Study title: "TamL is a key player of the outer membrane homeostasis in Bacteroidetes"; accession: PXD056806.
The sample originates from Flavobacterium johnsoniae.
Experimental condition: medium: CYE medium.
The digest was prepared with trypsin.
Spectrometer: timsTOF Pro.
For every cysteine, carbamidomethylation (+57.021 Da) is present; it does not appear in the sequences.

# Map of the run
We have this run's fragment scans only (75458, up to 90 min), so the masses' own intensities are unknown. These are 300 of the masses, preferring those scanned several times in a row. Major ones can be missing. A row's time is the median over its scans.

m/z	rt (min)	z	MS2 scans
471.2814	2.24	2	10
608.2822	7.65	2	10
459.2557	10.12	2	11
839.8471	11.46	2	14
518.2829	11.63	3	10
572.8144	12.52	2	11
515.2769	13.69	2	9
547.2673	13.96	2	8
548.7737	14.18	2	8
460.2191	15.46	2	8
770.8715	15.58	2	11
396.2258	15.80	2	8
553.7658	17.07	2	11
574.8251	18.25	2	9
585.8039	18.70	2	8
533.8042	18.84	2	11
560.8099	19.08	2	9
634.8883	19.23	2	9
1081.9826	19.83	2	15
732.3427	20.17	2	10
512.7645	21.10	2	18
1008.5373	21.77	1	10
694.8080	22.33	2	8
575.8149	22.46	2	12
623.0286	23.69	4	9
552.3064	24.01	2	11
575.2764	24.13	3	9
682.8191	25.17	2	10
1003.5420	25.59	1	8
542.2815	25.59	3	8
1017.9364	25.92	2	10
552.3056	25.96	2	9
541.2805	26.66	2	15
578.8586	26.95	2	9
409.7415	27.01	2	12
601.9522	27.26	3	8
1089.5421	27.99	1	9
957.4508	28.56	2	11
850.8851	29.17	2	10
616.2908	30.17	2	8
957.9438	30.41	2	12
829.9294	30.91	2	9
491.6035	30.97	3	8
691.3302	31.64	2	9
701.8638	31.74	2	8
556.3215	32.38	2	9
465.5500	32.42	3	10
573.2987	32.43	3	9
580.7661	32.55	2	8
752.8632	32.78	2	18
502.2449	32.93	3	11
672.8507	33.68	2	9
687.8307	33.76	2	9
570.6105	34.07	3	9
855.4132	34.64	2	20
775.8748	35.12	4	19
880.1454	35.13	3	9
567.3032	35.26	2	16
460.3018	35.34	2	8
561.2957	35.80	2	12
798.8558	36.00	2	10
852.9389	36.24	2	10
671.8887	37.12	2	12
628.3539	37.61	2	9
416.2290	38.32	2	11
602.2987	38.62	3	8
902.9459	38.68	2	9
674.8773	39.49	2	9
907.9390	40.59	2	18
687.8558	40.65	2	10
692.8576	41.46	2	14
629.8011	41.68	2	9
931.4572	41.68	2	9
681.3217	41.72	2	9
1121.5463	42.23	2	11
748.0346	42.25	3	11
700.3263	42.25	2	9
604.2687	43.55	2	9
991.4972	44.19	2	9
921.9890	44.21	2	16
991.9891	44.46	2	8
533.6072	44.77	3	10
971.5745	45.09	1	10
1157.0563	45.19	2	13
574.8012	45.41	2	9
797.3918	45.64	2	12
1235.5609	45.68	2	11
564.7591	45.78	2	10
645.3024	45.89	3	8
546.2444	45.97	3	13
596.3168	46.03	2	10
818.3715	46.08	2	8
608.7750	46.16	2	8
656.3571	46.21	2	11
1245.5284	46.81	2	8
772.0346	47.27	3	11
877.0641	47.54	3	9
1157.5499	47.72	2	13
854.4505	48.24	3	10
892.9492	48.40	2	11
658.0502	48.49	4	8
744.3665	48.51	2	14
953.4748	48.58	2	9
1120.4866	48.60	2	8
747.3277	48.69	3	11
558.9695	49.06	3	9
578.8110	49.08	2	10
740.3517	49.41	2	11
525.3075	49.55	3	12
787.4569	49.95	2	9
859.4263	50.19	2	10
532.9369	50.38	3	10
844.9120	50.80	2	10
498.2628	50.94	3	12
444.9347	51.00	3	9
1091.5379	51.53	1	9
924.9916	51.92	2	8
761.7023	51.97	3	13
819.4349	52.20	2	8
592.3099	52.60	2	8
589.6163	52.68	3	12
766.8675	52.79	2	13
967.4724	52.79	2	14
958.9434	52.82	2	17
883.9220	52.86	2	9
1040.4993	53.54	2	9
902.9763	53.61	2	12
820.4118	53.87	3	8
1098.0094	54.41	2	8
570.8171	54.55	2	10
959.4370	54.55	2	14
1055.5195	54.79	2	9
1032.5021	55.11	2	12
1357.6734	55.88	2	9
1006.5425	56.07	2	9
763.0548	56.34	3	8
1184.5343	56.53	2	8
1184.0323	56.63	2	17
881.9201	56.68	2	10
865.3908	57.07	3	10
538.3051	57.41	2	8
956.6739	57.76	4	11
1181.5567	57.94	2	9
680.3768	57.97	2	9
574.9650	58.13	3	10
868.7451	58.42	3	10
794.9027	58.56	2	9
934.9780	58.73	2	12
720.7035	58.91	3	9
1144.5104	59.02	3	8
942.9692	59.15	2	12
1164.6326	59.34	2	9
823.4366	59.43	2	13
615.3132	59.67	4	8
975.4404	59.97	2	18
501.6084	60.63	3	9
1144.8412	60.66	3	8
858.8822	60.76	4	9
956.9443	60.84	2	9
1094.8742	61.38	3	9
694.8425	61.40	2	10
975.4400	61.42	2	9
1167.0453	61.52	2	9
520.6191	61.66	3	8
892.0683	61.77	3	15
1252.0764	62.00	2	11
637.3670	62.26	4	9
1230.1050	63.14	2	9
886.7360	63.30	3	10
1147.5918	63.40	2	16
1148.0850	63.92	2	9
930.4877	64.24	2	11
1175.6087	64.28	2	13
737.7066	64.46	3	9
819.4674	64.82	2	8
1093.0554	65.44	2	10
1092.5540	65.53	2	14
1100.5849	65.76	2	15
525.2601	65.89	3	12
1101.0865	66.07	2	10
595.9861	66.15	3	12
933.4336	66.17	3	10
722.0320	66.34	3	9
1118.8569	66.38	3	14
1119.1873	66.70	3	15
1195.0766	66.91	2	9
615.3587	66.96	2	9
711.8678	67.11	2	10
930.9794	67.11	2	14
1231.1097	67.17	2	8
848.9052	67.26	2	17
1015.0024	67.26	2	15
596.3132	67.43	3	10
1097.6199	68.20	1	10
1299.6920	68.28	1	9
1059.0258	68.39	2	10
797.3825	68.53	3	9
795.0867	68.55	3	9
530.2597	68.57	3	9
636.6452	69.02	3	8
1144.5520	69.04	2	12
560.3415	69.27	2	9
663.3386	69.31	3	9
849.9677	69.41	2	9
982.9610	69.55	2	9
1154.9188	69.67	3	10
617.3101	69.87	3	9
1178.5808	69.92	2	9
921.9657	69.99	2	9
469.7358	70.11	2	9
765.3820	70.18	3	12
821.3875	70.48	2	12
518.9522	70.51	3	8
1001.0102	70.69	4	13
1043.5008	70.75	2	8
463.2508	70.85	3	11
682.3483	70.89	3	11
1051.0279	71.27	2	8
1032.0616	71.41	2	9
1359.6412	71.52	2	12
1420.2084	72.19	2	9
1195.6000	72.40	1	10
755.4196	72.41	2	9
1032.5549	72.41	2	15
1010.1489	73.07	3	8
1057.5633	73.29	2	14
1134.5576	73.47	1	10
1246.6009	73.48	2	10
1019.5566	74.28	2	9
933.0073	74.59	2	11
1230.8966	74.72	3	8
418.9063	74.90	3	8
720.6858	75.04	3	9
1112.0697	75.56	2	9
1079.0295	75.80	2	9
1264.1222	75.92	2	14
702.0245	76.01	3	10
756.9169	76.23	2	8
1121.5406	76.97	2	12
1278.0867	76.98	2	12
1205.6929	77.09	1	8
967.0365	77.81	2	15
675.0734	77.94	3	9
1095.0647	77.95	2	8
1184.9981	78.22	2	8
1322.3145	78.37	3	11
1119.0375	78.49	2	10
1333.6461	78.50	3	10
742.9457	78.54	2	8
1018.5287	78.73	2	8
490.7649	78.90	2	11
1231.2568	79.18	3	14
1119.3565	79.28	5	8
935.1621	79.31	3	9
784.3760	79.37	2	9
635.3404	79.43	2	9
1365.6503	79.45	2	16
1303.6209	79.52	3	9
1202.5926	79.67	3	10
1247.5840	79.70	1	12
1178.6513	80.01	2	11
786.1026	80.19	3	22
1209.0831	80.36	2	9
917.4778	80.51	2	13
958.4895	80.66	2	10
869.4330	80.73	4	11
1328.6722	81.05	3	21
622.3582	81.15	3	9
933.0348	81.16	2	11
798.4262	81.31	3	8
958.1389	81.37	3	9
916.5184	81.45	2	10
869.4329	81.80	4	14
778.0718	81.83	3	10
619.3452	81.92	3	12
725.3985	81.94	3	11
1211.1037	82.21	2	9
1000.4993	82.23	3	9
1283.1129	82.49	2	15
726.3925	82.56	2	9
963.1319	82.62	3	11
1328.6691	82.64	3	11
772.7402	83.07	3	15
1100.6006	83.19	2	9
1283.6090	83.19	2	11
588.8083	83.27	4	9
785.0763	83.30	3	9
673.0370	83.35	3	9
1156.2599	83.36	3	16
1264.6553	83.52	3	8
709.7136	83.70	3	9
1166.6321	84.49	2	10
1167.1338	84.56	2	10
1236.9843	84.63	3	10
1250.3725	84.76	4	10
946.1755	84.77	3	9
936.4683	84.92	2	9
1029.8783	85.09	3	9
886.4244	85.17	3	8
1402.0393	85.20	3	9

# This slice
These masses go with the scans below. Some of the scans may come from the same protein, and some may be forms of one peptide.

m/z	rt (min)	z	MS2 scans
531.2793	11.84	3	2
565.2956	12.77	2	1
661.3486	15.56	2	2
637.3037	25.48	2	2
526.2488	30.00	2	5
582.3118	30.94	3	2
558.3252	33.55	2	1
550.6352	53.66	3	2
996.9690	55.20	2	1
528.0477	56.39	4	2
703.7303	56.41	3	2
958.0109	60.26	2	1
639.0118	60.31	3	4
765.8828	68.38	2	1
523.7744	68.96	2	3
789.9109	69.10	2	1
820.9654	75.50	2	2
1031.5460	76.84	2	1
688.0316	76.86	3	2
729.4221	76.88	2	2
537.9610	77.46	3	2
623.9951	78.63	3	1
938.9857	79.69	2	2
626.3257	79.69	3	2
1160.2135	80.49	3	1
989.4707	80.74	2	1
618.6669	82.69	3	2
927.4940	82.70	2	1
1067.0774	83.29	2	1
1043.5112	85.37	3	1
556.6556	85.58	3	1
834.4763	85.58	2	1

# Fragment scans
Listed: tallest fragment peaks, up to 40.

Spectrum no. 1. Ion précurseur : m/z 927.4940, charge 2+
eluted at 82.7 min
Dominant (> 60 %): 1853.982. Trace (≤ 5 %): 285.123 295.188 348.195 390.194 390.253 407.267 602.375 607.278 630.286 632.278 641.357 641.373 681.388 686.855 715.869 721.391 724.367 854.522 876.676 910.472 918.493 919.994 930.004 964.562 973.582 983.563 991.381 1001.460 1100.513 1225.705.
Ions assigned: y3 +LFK (407.267) | y5 +SF (641.373) | b6 (630.286) | b9 +NKE (1001.460) | b13++ (724.367) | y8-H2O (964.562) | prec-H2O++ (918.493) | prec (1853.982)
Peptide call: GMLDNVNKEVISFLFK
Certainty: 0.90
Protein: Protein translocase subunit SecA (secA, A5F9W6)

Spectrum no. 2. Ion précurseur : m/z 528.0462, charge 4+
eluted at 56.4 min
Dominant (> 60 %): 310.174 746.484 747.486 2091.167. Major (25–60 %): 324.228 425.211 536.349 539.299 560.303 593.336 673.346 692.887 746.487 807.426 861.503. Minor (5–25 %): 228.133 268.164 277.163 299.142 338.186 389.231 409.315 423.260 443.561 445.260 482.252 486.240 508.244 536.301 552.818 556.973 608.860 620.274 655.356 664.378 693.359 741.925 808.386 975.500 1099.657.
Ions assigned: y2 +YK (310.174) | y3 +I (423.260) | y4 +L (536.349) | y6 +PL (746.484) | y7 +D (861.503) | y12++ (741.925) | y9-H2O (1099.657) | b4-H2O (425.211) | b9-NH3 (975.500) | b12-H2O++ (673.346) | internal-PLL (324.228)
Peptide call: QSVQLAVHEQKDPLLIYK
Certainty: 0.90
Protein: Protein translocase subunit SecA (secA, A5F9W6)

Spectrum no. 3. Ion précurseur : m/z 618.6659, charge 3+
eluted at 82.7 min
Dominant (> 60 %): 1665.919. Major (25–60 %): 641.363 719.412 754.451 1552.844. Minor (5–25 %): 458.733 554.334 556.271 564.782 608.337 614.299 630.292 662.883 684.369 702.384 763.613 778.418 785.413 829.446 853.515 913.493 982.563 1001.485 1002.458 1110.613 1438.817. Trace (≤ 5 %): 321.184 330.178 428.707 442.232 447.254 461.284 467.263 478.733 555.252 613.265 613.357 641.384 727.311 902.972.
Ions assigned: y4 (554.334) | y5 +S (641.363) | y5++ (321.184) | y6 +I (754.451) | y7 +V (853.515) | y8 +E (982.563) | y12++ (719.412) | y13 +D (1552.844) | y14 +L (1665.919) | b6 (630.292) | b9 +NKE (1001.485) | b6-NH3 (613.265) | b7-NH3 (727.311) | internal-LDNV (442.232)
Peptide call: GMLDNVNKEVISFLFK
Certainty: 0.99
Protein: Protein translocase subunit SecA (secA, A5F9W6)

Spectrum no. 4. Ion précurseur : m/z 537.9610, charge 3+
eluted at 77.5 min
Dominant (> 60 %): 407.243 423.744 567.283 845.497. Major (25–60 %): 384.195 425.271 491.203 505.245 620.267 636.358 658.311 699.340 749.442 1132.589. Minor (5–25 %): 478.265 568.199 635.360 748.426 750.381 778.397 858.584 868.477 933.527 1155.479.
Ions assigned: y5 (635.360) | y6 +L (748.426) | y7 +P (845.497) | b4 (407.243) | b5 +C (567.283) | b7++ +IS (384.195) | y4-NH3 (505.245)
Peptide call: HGVLCISPLLEAFR
Certainty: 0.90
Protein: Aldehyde dehydrogenase (Fjoh_4869, A5FA99)

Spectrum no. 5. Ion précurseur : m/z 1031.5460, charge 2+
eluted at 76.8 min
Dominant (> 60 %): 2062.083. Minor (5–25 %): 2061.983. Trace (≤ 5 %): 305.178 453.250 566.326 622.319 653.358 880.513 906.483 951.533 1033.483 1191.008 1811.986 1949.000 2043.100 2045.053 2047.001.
Ions assigned: y3 +ASK (305.178) | y19 (1949.000) | b4 (453.250) | b5 +I (566.326) | b6 +S (653.358) | b9 +ANI (951.533) | prec (2062.083)
Peptide call: IPNQISANIAAISSYVDASK
Certainty: 0.90
Protein: Hypothetical lipoprotein (Fjoh_1666, A5FJC3)

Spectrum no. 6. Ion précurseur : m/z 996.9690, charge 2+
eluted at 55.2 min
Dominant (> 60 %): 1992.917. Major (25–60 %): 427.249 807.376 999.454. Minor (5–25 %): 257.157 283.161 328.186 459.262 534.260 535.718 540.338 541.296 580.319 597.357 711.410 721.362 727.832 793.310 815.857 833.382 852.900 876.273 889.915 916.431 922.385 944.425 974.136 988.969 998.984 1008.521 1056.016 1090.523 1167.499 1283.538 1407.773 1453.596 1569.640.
Ions assigned: y5 (534.260) | y7 +CI (807.376) | y11 (1167.499) | y15 (1453.596) | y17++ +VI (833.382) | y18++ +I (889.915) | b3 +DVI (328.186) | b4 +V (427.249) | b5 +I (540.338) | b6 +G (597.357) | b8 +GG (711.410) | prec (1992.917)
Peptide call: DVIVIGGGDTGSDCIGTSNR
Certainty: 0.90
Protein: Glutamate synthase (NADH) small subunit (SAMN05444388_106101, A0A1M5PXA3)

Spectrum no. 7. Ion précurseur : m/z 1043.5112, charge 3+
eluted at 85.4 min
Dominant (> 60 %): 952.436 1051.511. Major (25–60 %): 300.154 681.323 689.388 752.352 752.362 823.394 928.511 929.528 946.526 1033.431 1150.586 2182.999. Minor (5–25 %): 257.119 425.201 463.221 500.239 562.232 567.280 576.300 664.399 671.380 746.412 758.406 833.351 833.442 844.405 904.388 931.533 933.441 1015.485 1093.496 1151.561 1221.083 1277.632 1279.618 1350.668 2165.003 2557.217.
Ions assigned: y3 +YDK (425.201) | y5 +AA (567.280) | y6 +N (681.323) | y7 +A (752.362) | y8 +A (823.394) | y9 +E (952.436) | y10 +V (1051.511) | y11 +V (1150.586) | y12 +E (1279.618) | y13 +A (1350.668) | y21 (2182.999) | b4 (463.221) | b5 +L (576.300) | b6 +L (689.388) | b7 +G (746.412) | b8 +S (833.442) | b9 +I (946.526) | y21-H2O (2165.003) | b6-H2O (671.380) | b9-H2O (928.511) | internal-TPT (300.154) | internal-PFMGE (562.232)
Peptide call: YTPTLLGSIPFMGEAEAAEVVEAANAAYDK
Certainty: 0.99
Protein: Aldehyde dehydrogenase (Fjoh_4869, A5FA99)

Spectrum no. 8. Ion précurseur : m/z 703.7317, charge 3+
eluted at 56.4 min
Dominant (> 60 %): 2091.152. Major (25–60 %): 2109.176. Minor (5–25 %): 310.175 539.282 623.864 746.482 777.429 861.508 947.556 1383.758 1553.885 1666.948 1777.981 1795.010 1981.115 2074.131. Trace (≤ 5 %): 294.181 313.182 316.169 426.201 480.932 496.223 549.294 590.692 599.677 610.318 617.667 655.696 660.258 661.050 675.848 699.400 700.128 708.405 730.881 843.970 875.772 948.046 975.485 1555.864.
The same neutral mass as scan 2, at another charge and at about the same time. Recurring here: scan 2's y2, y6 and y7.
Ions assigned: y2 +YK (310.175) | y6 (746.482) | y7 +D (861.508) | y10++ +EQK (623.864) | y11 +H (1383.758) | y13 +AV (1553.885) | y13++ (777.429) | y14 +L (1666.948) | y15 +Q (1795.010) | y16++ +V (947.556) | y17 +S (1981.115) | b13++ (730.881) | b15++ +LL (843.970) | y15-NH3 (1777.981) | b4-NH3 (426.201) | b5-NH3 (539.282) | b6-NH3 (610.318) | b7-H2O (708.405) | b9-NH3 (975.485) | prec (2109.176)
Peptide call: QSVQLAVHEQKDPLLIYK
Certainty: 0.99
Protein: Protein translocase subunit SecA (secA, A5F9W6)

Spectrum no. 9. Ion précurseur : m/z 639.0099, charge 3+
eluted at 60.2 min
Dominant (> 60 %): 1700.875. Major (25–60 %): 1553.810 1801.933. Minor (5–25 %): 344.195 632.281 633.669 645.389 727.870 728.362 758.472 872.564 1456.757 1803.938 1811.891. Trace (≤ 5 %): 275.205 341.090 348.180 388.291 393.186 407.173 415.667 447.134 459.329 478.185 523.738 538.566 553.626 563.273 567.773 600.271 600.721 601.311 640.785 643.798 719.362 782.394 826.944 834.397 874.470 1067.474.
Ions assigned: y2 +KK (275.205) | y3 +I (388.291) | y4 +A (459.329) | y6 +AD (645.389) | y7 +I (758.472) | y13++ (727.870) | y14 +V (1553.810) | y15 +F (1700.875) | y16 +T (1801.933) | y16+++ (601.311) | y13-NH3++ (719.362) | b3-H2O (344.195) | internal-FVC (407.173)
Peptide call: ITFVCNDGHLIADAIKK
Certainty: 0.99
Protein: Thioesterase (SAMN05444388_103175, A0A1M5KQW3)

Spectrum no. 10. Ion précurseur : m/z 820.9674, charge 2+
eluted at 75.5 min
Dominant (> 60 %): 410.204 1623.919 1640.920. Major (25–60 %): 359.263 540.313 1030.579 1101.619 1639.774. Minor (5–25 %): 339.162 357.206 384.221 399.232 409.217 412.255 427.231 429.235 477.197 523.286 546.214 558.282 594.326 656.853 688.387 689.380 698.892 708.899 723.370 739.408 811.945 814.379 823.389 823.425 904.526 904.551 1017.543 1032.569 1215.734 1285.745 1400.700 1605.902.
Ions assigned: y3 +VLK (359.263) | y6 +DDV (688.387) | y9 +QTI (1030.579) | y10 +A (1101.619) | y12 +AL (1285.745) | b4 (427.231) | b5 +L (540.313) | b7 +AQ (739.408) | y13-NH3++ (698.892) | b3-NH3 (339.162) | b4-H2O (409.217) | b4-NH3 (410.204) | b5-NH3 (523.286) | b6-NH3 (594.326) | b8-NH3 (823.425) | a4 (399.232) | prec (1640.920) | internal-QALA (384.221) | internal-VQAL (412.255)
Peptide call: QVQALAQTIDDVVLK
Certainty: 0.99
Protein: 1-acyl-sn-glycerol-3-phosphate acyltransferase (SAMN05444388_101670, A0A1M5H237)

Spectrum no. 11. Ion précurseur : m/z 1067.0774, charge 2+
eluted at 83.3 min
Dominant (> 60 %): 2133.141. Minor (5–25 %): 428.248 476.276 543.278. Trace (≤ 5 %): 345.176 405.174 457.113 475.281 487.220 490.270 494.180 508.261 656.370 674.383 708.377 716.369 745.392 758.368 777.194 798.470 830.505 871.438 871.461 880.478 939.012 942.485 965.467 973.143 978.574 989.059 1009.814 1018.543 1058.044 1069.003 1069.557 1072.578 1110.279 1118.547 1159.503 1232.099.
Ions assigned: y4 (475.281) | y7 +EII (830.505) | b5 (428.248) | b6 +D (543.278) | b8 +SQ (758.368) | b9 +I (871.461) | prec (2133.141)
Peptide call: VGTGLDSQILGDFEIISQIK
Certainty: 0.90
Protein: Glutamyl-tRNA reductase 1 (hemA1, A5FLE3) (or a close relative)

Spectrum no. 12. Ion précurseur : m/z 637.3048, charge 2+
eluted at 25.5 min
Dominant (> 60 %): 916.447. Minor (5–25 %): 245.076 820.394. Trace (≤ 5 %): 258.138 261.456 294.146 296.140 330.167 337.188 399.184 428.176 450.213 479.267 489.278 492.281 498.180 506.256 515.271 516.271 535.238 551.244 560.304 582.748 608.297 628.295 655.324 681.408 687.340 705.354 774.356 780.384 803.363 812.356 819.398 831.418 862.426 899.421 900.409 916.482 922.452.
Ions assigned: y4 (489.278) | y6 +SE (705.354) | y7 +N (819.398) | y8 +P (916.447) | y9++ +I (515.271) | b2 +DE (245.076) | y6-H2O (687.340) | y8-NH3 (899.421) | y8-NH3++ (450.213) | b5-H2O (551.244) | a3 (330.167) | prec-H2O++ (628.295) | internal-PNSE (428.176)
Peptide call: DEIPNSESINR
Certainty: 0.99
Protein: Protein translocase subunit SecA (secA, A5F9W6)

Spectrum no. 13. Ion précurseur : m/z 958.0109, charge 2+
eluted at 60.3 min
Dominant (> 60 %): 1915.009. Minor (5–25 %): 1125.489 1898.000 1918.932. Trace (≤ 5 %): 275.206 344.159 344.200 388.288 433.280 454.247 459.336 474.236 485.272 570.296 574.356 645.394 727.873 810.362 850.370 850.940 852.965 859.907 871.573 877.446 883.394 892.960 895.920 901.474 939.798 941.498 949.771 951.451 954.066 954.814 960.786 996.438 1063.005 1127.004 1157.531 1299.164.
Same neutral mass as scan 9, in a different charge state and at about the same time. Recurring here: scan 9's y2, y3, y4, y6 and y13++.
Ions assigned: y2 +KK (275.206) | y3 +I (388.288) | y4 +A (459.336) | y5 +D (574.356) | y6 +A (645.394) | y8 +LI (871.573) | y13++ (727.873) | y15++ +FV (850.940) | y16++ +T (901.474) | b7 (850.370) | b10 +GHL (1157.531) | y16-NH3++ (892.960) | b3-H2O (344.200) | prec (1915.009)
Peptide call: ITFVCNDGHLIADAIKK
Certainty: 0.90
Protein: Thioesterase (SAMN05444388_103175, A0A1M5KQW3)

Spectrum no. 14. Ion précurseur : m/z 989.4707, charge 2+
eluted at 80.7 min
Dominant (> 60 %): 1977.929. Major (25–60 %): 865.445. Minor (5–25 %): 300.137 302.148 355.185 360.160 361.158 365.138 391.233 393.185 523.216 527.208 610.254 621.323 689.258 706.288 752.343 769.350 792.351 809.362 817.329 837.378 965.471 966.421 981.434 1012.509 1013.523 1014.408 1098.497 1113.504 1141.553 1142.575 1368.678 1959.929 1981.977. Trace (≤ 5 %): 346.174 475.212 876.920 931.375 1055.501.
Ions assigned: y3 +FPK (391.233) | y5 +TE (621.323) | y7 +PF (865.445) | y8 +F (1012.509) | y9 +E (1141.553) | y11 +NL (1368.678) | b3 +MLD (360.160) | b4 +Y (523.216) | b5 +S (610.254) | b7 +NL (837.378) | b8 +E (966.421) | b6-H2O (706.288) | prec (1977.929) | internal-PFT (346.174)
Peptide call: MLDYSNLEFPFTEFPK
Certainty: 0.99
Protein: LPS export ABC transporter protein LptC (SAMN05444388_101529, A0A1M5GRC0)

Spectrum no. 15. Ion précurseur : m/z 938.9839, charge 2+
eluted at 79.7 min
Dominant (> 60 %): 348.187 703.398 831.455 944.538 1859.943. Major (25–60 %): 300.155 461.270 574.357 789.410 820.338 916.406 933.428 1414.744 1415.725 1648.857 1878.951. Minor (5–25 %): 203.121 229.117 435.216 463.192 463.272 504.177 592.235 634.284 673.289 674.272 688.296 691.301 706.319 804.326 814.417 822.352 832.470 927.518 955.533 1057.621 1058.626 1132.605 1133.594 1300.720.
Ions assigned: y3 +NSK (348.187) | y4 +L (461.270) | y5 +L (574.357) | y6 +E (703.398) | y7 +Q (831.455) | y8 +L (944.538) | y9 +I (1057.621) | y12 +NNE (1414.744) | y13++ +Y (789.410) | y14 +A (1648.857) | b2 +DI (229.117) | b3 +A (300.155) | b6 +YNN (691.301) | b7 +E (820.338) | b8 +I (933.428) | y8-NH3 (927.518) | b6-H2O (673.289) | b6-NH3 (674.272) | b8-NH3 (916.406) | internal-AYNN (463.192) | y9 isotope (1058.626)
Peptide call: DIAYNNEILQELLNSK
Certainty: 0.99
Protein: Aldehyde dehydrogenase (Fjoh_4869, A5FA99)

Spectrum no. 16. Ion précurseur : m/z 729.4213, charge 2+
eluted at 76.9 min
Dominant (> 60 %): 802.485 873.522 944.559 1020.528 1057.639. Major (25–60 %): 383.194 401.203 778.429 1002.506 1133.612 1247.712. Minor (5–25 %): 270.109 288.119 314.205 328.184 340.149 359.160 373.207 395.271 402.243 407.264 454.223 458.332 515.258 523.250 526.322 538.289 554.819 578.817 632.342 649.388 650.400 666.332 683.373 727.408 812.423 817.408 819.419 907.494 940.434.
Ions assigned: y4 (458.332) | y7 +GTW (802.485) | y8 +A (873.522) | y9 +A (944.559) | y10 +I (1057.639) | b3 +AES (288.119) | b4 +L (401.203) | b3-H2O (270.109) | b4-H2O (383.194) | a4 (373.207) | internal-SLI (314.205)
Peptide call: AESLIAAGTWVLVK
Certainty: 0.90
Protein: Protein translocase subunit SecA (secA, A5F9W6)

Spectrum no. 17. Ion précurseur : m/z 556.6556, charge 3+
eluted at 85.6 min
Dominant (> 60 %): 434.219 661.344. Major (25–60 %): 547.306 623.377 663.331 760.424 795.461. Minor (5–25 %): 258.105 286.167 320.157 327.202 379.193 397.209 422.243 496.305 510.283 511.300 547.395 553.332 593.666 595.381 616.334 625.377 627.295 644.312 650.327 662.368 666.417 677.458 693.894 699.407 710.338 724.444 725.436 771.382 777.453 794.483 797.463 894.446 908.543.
Ions assigned: y3 +VCR (434.219) | y4 +L (547.306) | y5 +N (661.344) | y6 +V (760.424) | b5 (496.305) | b8 +IDA (795.461) | b9 +L (908.543) | y5-NH3 (644.312) | b8-H2O (777.453) | internal-LVN (327.202) | internal-PLIDAL (623.377)
Peptide call: TLAPLIDALVNLVCR
Certainty: 0.90
Protein: Aldehyde dehydrogenase (Fjoh_4869, A5FA99)

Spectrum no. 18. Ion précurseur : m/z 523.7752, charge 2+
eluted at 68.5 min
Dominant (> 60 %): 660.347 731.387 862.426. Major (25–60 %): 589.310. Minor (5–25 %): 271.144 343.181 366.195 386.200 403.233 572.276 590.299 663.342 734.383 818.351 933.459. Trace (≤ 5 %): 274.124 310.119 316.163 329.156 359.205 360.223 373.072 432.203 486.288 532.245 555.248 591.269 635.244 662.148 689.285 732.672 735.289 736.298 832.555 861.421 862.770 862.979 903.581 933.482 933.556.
Ions assigned: -
Peptide call: unknown

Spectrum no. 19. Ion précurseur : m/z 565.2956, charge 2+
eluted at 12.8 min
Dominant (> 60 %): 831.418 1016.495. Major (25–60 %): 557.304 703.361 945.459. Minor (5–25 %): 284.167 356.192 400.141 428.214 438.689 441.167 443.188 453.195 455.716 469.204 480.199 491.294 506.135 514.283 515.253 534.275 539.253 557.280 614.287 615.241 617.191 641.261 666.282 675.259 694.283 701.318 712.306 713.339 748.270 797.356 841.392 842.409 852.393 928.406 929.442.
Ions assigned: y6 (703.361) | y7 +Q (831.418) | y8 +N (945.459) | y9 +A (1016.495) | y5-NH3 (557.304) | b5-NH3 (539.253) | internal-NEIA (428.214) | internal-ANQE (443.188)
Peptide call: IANQENEIAK
Certainty: 0.90
Protein: Outer membrane efflux protein (Fjoh_1353, A5FK84)

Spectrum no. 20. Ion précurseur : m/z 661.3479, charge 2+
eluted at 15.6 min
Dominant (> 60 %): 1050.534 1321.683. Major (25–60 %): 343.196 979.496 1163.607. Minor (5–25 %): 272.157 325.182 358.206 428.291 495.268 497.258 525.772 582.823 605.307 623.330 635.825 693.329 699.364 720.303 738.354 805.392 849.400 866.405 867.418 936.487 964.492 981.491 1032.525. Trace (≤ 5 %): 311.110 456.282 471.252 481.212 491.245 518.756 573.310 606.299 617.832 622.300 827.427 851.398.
Ions assigned: y3 +PNK (358.206) | y4 +H (495.268) | y5 +Q (623.330) | y6 +D (738.354) | y7 +Q (866.405) | y8 +L (979.496) | y9 +A (1050.534) | y9++ (525.772) | y10 +I (1163.607) | y11++ +A (617.832) | b3 +SAI (272.157) | b4 +A (343.196) | b5 +L (456.282) | b7 +QD (699.364) | b8 +Q (827.427) | b9 +H (964.492) | y5-NH3 (606.299) | y7-NH3 (849.400) | y9-H2O (1032.525) | y10-H2O++ (573.310) | b4-H2O (325.182) | a9 (936.487) | prec (1321.683)
Peptide call: SAIALQDQHPNK
Certainty: 0.99
Protein: Aldehyde dehydrogenase (Fjoh_4869, A5FA99)

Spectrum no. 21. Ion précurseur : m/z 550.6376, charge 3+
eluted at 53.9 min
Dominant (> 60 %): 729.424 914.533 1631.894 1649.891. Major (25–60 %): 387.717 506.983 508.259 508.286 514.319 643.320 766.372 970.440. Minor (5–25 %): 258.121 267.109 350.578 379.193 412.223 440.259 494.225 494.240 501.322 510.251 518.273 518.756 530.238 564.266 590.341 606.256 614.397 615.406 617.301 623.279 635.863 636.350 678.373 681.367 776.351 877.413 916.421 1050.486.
Ions assigned: y4 (501.322) | y5 +L (614.397) | y6 +D (729.424) | y8 +GK (914.533) | y9++ +L (514.319) | y11++ +NE (635.863) | b2 +EH (267.109) | b4 +LN (494.240) | b5 +E (623.279) | b9++ (518.756) | b5-NH3 (606.256) | b7-NH3 (776.351) | b9-NH3++ (510.251) | prec (1649.891)
Peptide call: EHLNELGKDLNLVR
Certainty: 0.99
Protein: Ribonuclease 3 (rnc, A0A1M6Q2R7)

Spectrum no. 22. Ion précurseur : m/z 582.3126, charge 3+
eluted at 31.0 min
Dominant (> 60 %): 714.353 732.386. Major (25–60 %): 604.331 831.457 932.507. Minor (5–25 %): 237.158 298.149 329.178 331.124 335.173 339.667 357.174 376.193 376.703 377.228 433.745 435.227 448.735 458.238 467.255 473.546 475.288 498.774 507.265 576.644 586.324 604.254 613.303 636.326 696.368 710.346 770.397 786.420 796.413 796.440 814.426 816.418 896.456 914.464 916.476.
Ions assigned: y5 (475.288) | y6 +E (604.331) | y7 +Q (732.386) | y8 +V (831.457) | y9 +T (932.507) | y15++ (816.418) | b5 (613.303) | b6 +T (714.353) | b8 +VT (914.464) | b9++ +V (507.265) | y6-H2O (586.324) | y8-NH3 (814.426) | y9-NH3++ (458.238) | b5-H2O++ (298.149) | b8-H2O (896.456) | b8-H2O++ (448.735) | internal-NDT (331.124) | internal-VQE (357.174)
Peptide call: INRNDTVTVQEVATGK
Certainty: 0.99
Protein: Protein translocase subunit SecA (secA, A5F9W6)

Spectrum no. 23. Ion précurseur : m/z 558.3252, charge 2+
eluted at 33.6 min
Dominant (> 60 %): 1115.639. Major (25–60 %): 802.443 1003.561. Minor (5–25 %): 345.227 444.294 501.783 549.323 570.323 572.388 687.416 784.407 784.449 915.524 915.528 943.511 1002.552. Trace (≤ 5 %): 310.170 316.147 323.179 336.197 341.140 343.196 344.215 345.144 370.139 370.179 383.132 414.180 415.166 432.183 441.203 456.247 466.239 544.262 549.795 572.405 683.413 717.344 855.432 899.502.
Ions assigned: y3 +VAR (345.227) | y4 +V (444.294) | y5 +K (572.388) | y6 +D (687.416) | y6++ (344.215) | y7 +D (802.443) | y8 +I (915.528) | y9 +S (1002.552) | y9++ (501.783) | b5 (544.262) | prec-H2O++ (549.323) | prec (1115.639) | internal-DKV (343.196)
Peptide call: LSIDDKVVAR
Certainty: 0.99
Protein: Ribonuclease 3 (rnc, A0A1M6Q2R7)

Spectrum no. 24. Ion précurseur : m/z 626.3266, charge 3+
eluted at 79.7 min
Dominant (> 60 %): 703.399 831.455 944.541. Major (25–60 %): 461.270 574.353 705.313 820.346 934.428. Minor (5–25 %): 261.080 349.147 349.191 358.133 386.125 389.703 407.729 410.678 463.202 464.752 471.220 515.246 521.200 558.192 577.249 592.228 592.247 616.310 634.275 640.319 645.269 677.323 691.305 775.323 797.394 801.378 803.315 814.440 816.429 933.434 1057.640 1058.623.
Same neutral mass as scan 15, at another charge and at about the same time. The peaks in common include scan 15's b7, b8, y4, y5, y6, y7, y8 and y9.
Ions assigned: y4 (461.270) | y5 +L (574.353) | y6 +E (703.399) | y7 +Q (831.455) | y8 +L (944.541) | y9 +I (1057.640) | b6 (691.305) | b7 +E (820.346) | b8 +I (933.434) | y7-NH3 (814.440) | y14-NH3++ (816.429) | b7-NH3 (803.315) | internal-NNE (358.133) | internal-NNEI (471.220) | internal-YNNE (521.200)
Peptide call: DIAYNNEILQELLNSK
Certainty: 0.90
Protein: Aldehyde dehydrogenase (Fjoh_4869, A5FA99)

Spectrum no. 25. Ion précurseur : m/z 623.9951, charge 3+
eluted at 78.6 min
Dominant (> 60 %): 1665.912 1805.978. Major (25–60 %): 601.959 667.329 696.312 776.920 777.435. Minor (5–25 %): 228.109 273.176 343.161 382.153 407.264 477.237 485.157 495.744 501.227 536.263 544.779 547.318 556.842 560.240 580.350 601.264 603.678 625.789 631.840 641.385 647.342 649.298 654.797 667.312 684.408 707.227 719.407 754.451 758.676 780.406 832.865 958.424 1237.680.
Relative to scan 3, the neutral mass is about 15.99 Da heavier. Recurring here: that scan's y6, y12++ and y14.
Ions assigned: y3 +LFK (407.264) | y6 +ISF (754.451) | y12++ (719.407) | y13++ +D (776.920) | y14 +L (1665.912) | y9-NH3++ (547.318) | internal-LDN (343.161)
Peptide call: GM(ox)LDNVNKEVISFLFK
Certainty: 0.90
Protein: Protein translocase subunit SecA (secA, A5F9W6)

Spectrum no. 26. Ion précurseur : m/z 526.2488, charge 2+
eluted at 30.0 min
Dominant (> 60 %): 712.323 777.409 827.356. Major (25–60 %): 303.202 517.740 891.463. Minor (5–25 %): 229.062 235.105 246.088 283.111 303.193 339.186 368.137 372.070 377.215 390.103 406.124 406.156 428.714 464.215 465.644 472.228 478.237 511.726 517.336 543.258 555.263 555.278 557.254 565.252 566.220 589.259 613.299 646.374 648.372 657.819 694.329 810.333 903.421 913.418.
Ions assigned: y3 +VGK (303.202) | y5 +TI (517.336) | y6 +E (646.374) | y7 +M (777.409) | y8 +N (891.463) | b3 +CNM (406.124) | prec-NH3++ (517.740)
Peptide call: CNMETIVGK
Certainty: 0.99
Protein: Hypothetical lipoprotein (Fjoh_1666, A5FJC3)

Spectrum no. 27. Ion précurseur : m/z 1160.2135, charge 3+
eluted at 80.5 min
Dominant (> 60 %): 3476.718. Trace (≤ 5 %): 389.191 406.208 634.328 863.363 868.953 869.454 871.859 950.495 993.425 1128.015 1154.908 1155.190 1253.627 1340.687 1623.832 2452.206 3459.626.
Ions assigned: y3 +QMK (406.208) | y5 +DI (634.328) | y8 +EDD (993.425) | y14++ (871.859) | b15 (1623.832) | y3-NH3 (389.191)
Peptide call: LNDIENQTNAILNGLIYEDNDIEDDDIQMK
Certainty: 0.60
Protein: Hypothetical lipoprotein (Fjoh_1666, A5FJC3), if the peptide is right

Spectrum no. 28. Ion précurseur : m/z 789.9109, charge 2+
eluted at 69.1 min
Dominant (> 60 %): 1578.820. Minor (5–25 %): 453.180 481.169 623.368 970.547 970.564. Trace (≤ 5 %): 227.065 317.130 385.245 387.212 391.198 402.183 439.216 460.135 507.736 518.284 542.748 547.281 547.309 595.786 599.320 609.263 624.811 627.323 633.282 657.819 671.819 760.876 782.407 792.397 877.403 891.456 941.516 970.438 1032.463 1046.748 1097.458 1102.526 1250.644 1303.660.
Ions assigned: y5 (547.309) | y9 (970.564) | y11++ +FK (623.368) | b4 (481.169) | b5 +K (609.263) | b11++ (595.786) | b12 +L (1303.660) | b10-NH3 (1102.526) | a4 (453.180)
Peptide call: SMDFKPNVLSALEK
Certainty: 0.90
Protein: Hypothetical lipoprotein (Fjoh_1666, A5FJC3)

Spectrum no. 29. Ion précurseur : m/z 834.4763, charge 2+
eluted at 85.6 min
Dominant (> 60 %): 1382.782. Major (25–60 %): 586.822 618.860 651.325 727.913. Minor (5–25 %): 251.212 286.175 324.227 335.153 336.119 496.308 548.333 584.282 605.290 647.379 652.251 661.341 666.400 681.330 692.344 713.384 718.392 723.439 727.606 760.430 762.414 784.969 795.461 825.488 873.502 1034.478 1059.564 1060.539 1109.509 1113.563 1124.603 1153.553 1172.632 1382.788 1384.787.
Same neutral mass as scan 17, at another charge and at about the same time. The peaks in common include scan 17's b5, b8 and y5.
Ions assigned: y2 +CR (335.153) | y5 +NLV (661.341) | y7 +LV (873.502) | y9 +DA (1059.564) | y10 +I (1172.632) | y10++ (586.822) | y12 +PL (1382.782) | b3 +TLA (286.175) | b5 +PL (496.308) | b8 +IDA (795.461) | prec-H2O++ (825.488) | internal-PLI (324.227)
Peptide call: TLAPLIDALVNLVCR
Certainty: 0.90
Protein: Aldehyde dehydrogenase (Fjoh_4869, A5FA99)

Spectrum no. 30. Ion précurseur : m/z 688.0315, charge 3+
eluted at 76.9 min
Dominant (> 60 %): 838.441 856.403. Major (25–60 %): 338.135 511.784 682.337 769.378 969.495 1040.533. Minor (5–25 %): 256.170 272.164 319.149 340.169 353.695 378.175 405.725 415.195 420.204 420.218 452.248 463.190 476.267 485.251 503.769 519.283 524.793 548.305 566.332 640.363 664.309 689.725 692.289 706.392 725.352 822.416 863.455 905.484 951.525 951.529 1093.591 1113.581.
Ions assigned: y4 (420.204) | y5 +V (519.283) | y6 +Y (682.337) | y7 +S (769.378) | y8 +S (856.403) | y9 +I (969.495) | y9++ (485.251) | y10 +A (1040.533) | b5 (566.332) | b8 +SAN (838.441) | b9 +I (951.525) | b11 +AA (1093.591) | b7-H2O (706.392) | internal-SSY (338.135)
Peptide call: IPNQISANIAAISSYVDASK
Certainty: 0.99
Protein: Hypothetical lipoprotein (Fjoh_1666, A5FJC3)

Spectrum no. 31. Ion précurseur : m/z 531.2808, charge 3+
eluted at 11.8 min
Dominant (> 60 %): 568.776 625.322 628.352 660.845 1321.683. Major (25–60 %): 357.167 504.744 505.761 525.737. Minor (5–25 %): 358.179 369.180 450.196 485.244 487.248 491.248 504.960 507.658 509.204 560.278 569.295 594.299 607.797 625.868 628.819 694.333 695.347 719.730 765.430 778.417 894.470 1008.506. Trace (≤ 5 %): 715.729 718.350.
Against scan 20, the neutral mass is about 270.14 Da heavier. Shifted by that mass, divided by the ion's charge: scan 20's y3 to 628.352 (y5 here), y6 to 1008.506 (y8 here), y9++ to 660.845 (y11++ here).
Ions assigned: y5 (628.352) | y8 +DQH (1008.506) | y8++ (504.744) | y9++ +Q (568.776) | y10++ +L (625.322) | y11++ +A (660.845) | y9-NH3++ (560.278)
Peptide call: SAIALQDQHPNKNR
Certainty: 0.90
Protein: Aldehyde dehydrogenase (Fjoh_4869, A5FA99)

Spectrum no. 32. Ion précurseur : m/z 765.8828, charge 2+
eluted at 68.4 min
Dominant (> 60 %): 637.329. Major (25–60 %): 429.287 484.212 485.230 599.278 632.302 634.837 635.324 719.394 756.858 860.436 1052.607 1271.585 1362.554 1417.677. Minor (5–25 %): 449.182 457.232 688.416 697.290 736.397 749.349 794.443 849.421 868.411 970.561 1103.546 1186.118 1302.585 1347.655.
Ions assigned: y5 (637.329) | y6 +V (736.397) | y9 +GFY (1103.546) | y12 +ADQ (1417.677) | b5 (485.230) | b6 +F (632.302)
Peptide call: LADQGFYVIAYDR
Certainty: 0.99
Protein: Peptidase family S33 (Fjoh_0592, A5FMD7)

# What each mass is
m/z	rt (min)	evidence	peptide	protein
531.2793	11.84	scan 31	SAIALQDQHPNKNR	Aldehyde dehydrogenase (A5FA99)
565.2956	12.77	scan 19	IANQENEIAK	Outer membrane efflux protein (A5FK84)
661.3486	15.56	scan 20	SAIALQDQHPNK	Aldehyde dehydrogenase (A5FA99)
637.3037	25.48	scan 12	DEIPNSESINR	secA
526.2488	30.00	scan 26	CNMETIVGK	Hypothetical lipoprotein (A5FJC3)
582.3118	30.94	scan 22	INRNDTVTVQEVATGK	secA
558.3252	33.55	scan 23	LSIDDKVVAR	rnc
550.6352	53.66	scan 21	EHLNELGKDLNLVR	rnc
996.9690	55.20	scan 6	DVIVIGGGDTGSDCIGTSNR	Glutamate synthase (NADH) small subunit (A0A1M5PXA3)
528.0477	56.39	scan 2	QSVQLAVHEQKDPLLIYK	secA
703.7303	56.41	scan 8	QSVQLAVHEQKDPLLIYK	secA
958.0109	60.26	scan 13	ITFVCNDGHLIADAIKK	Thioesterase (A0A1M5KQW3)
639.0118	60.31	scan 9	ITFVCNDGHLIADAIKK	Thioesterase (A0A1M5KQW3)
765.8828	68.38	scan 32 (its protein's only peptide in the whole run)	LADQGFYVIAYDR	Peptidase family S33 (A5FMD7) (rests on one peptide)
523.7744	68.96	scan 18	no label	-
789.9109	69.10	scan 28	SMDFKPNVLSALEK	Hypothetical lipoprotein (A5FJC3)
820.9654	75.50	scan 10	QVQALAQTIDDVVLK	1-acyl-sn-glycerol-3-phosphate acyltransferase (A0A1M5H237)
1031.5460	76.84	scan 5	IPNQISANIAAISSYVDASK	Hypothetical lipoprotein (A5FJC3)
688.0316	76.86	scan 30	IPNQISANIAAISSYVDASK	Hypothetical lipoprotein (A5FJC3)
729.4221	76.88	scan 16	AESLIAAGTWVLVK	secA
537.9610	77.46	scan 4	HGVLCISPLLEAFR	Aldehyde dehydrogenase (A5FA99)
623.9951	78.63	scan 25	GM(ox)LDNVNKEVISFLFK	secA
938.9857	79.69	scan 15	DIAYNNEILQELLNSK	Aldehyde dehydrogenase (A5FA99)
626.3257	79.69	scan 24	DIAYNNEILQELLNSK	Aldehyde dehydrogenase (A5FA99)
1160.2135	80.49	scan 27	LNDIENQTNAILNGLIYEDNDIEDDDIQMK (uncertain)	Hypothetical lipoprotein (A5FJC3), if the peptide is right
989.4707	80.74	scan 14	MLDYSNLEFPFTEFPK	LPS export ABC transporter protein LptC (A0A1M5GRC0)
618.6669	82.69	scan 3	GMLDNVNKEVISFLFK	secA
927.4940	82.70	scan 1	GMLDNVNKEVISFLFK	secA
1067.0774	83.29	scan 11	VGTGLDSQILGDFEIISQIK	hemA1 (or a close relative)
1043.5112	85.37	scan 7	YTPTLLGSIPFMGEAEAAEVVEAANAAYDK	Aldehyde dehydrogenase (A5FA99)
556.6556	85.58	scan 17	TLAPLIDALVNLVCR	Aldehyde dehydrogenase (A5FA99)
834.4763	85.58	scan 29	TLAPLIDALVNLVCR	Aldehyde dehydrogenase (A5FA99)

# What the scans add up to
- Scans 1, 2, 3, 8, 12, 16, 22 and 25: 5 peptides of Protein translocase subunit SecA (secA, A5F9W6). These scans cover residues 976-993, 1002-1017, 1046-1056, 1077-1092 and 1101-1114 of its 1114 residues.
- Scans 4, 7, 15, 17, 20, 24, 29 and 31: 6 peptides of Aldehyde dehydrogenase (Fjoh_4869, A5FA99). These scans cover residues 45-74, 200-213, 252-265, 440-454 and 500-515 of its 526 residues.
- Scans 5, 26, 28 and 30: 3 peptides of Hypothetical lipoprotein (Fjoh_1666, A5FJC3). These scans cover residues 204-217, 259-267 and 286-305 of its 468 residues. Scan 27 may belong here too.
- Scans 21 and 23: 2 peptides of Ribonuclease 3 (rnc, A0A1M6Q2R7). These scans cover residues 100-113 and 209-218 of its 246 residues.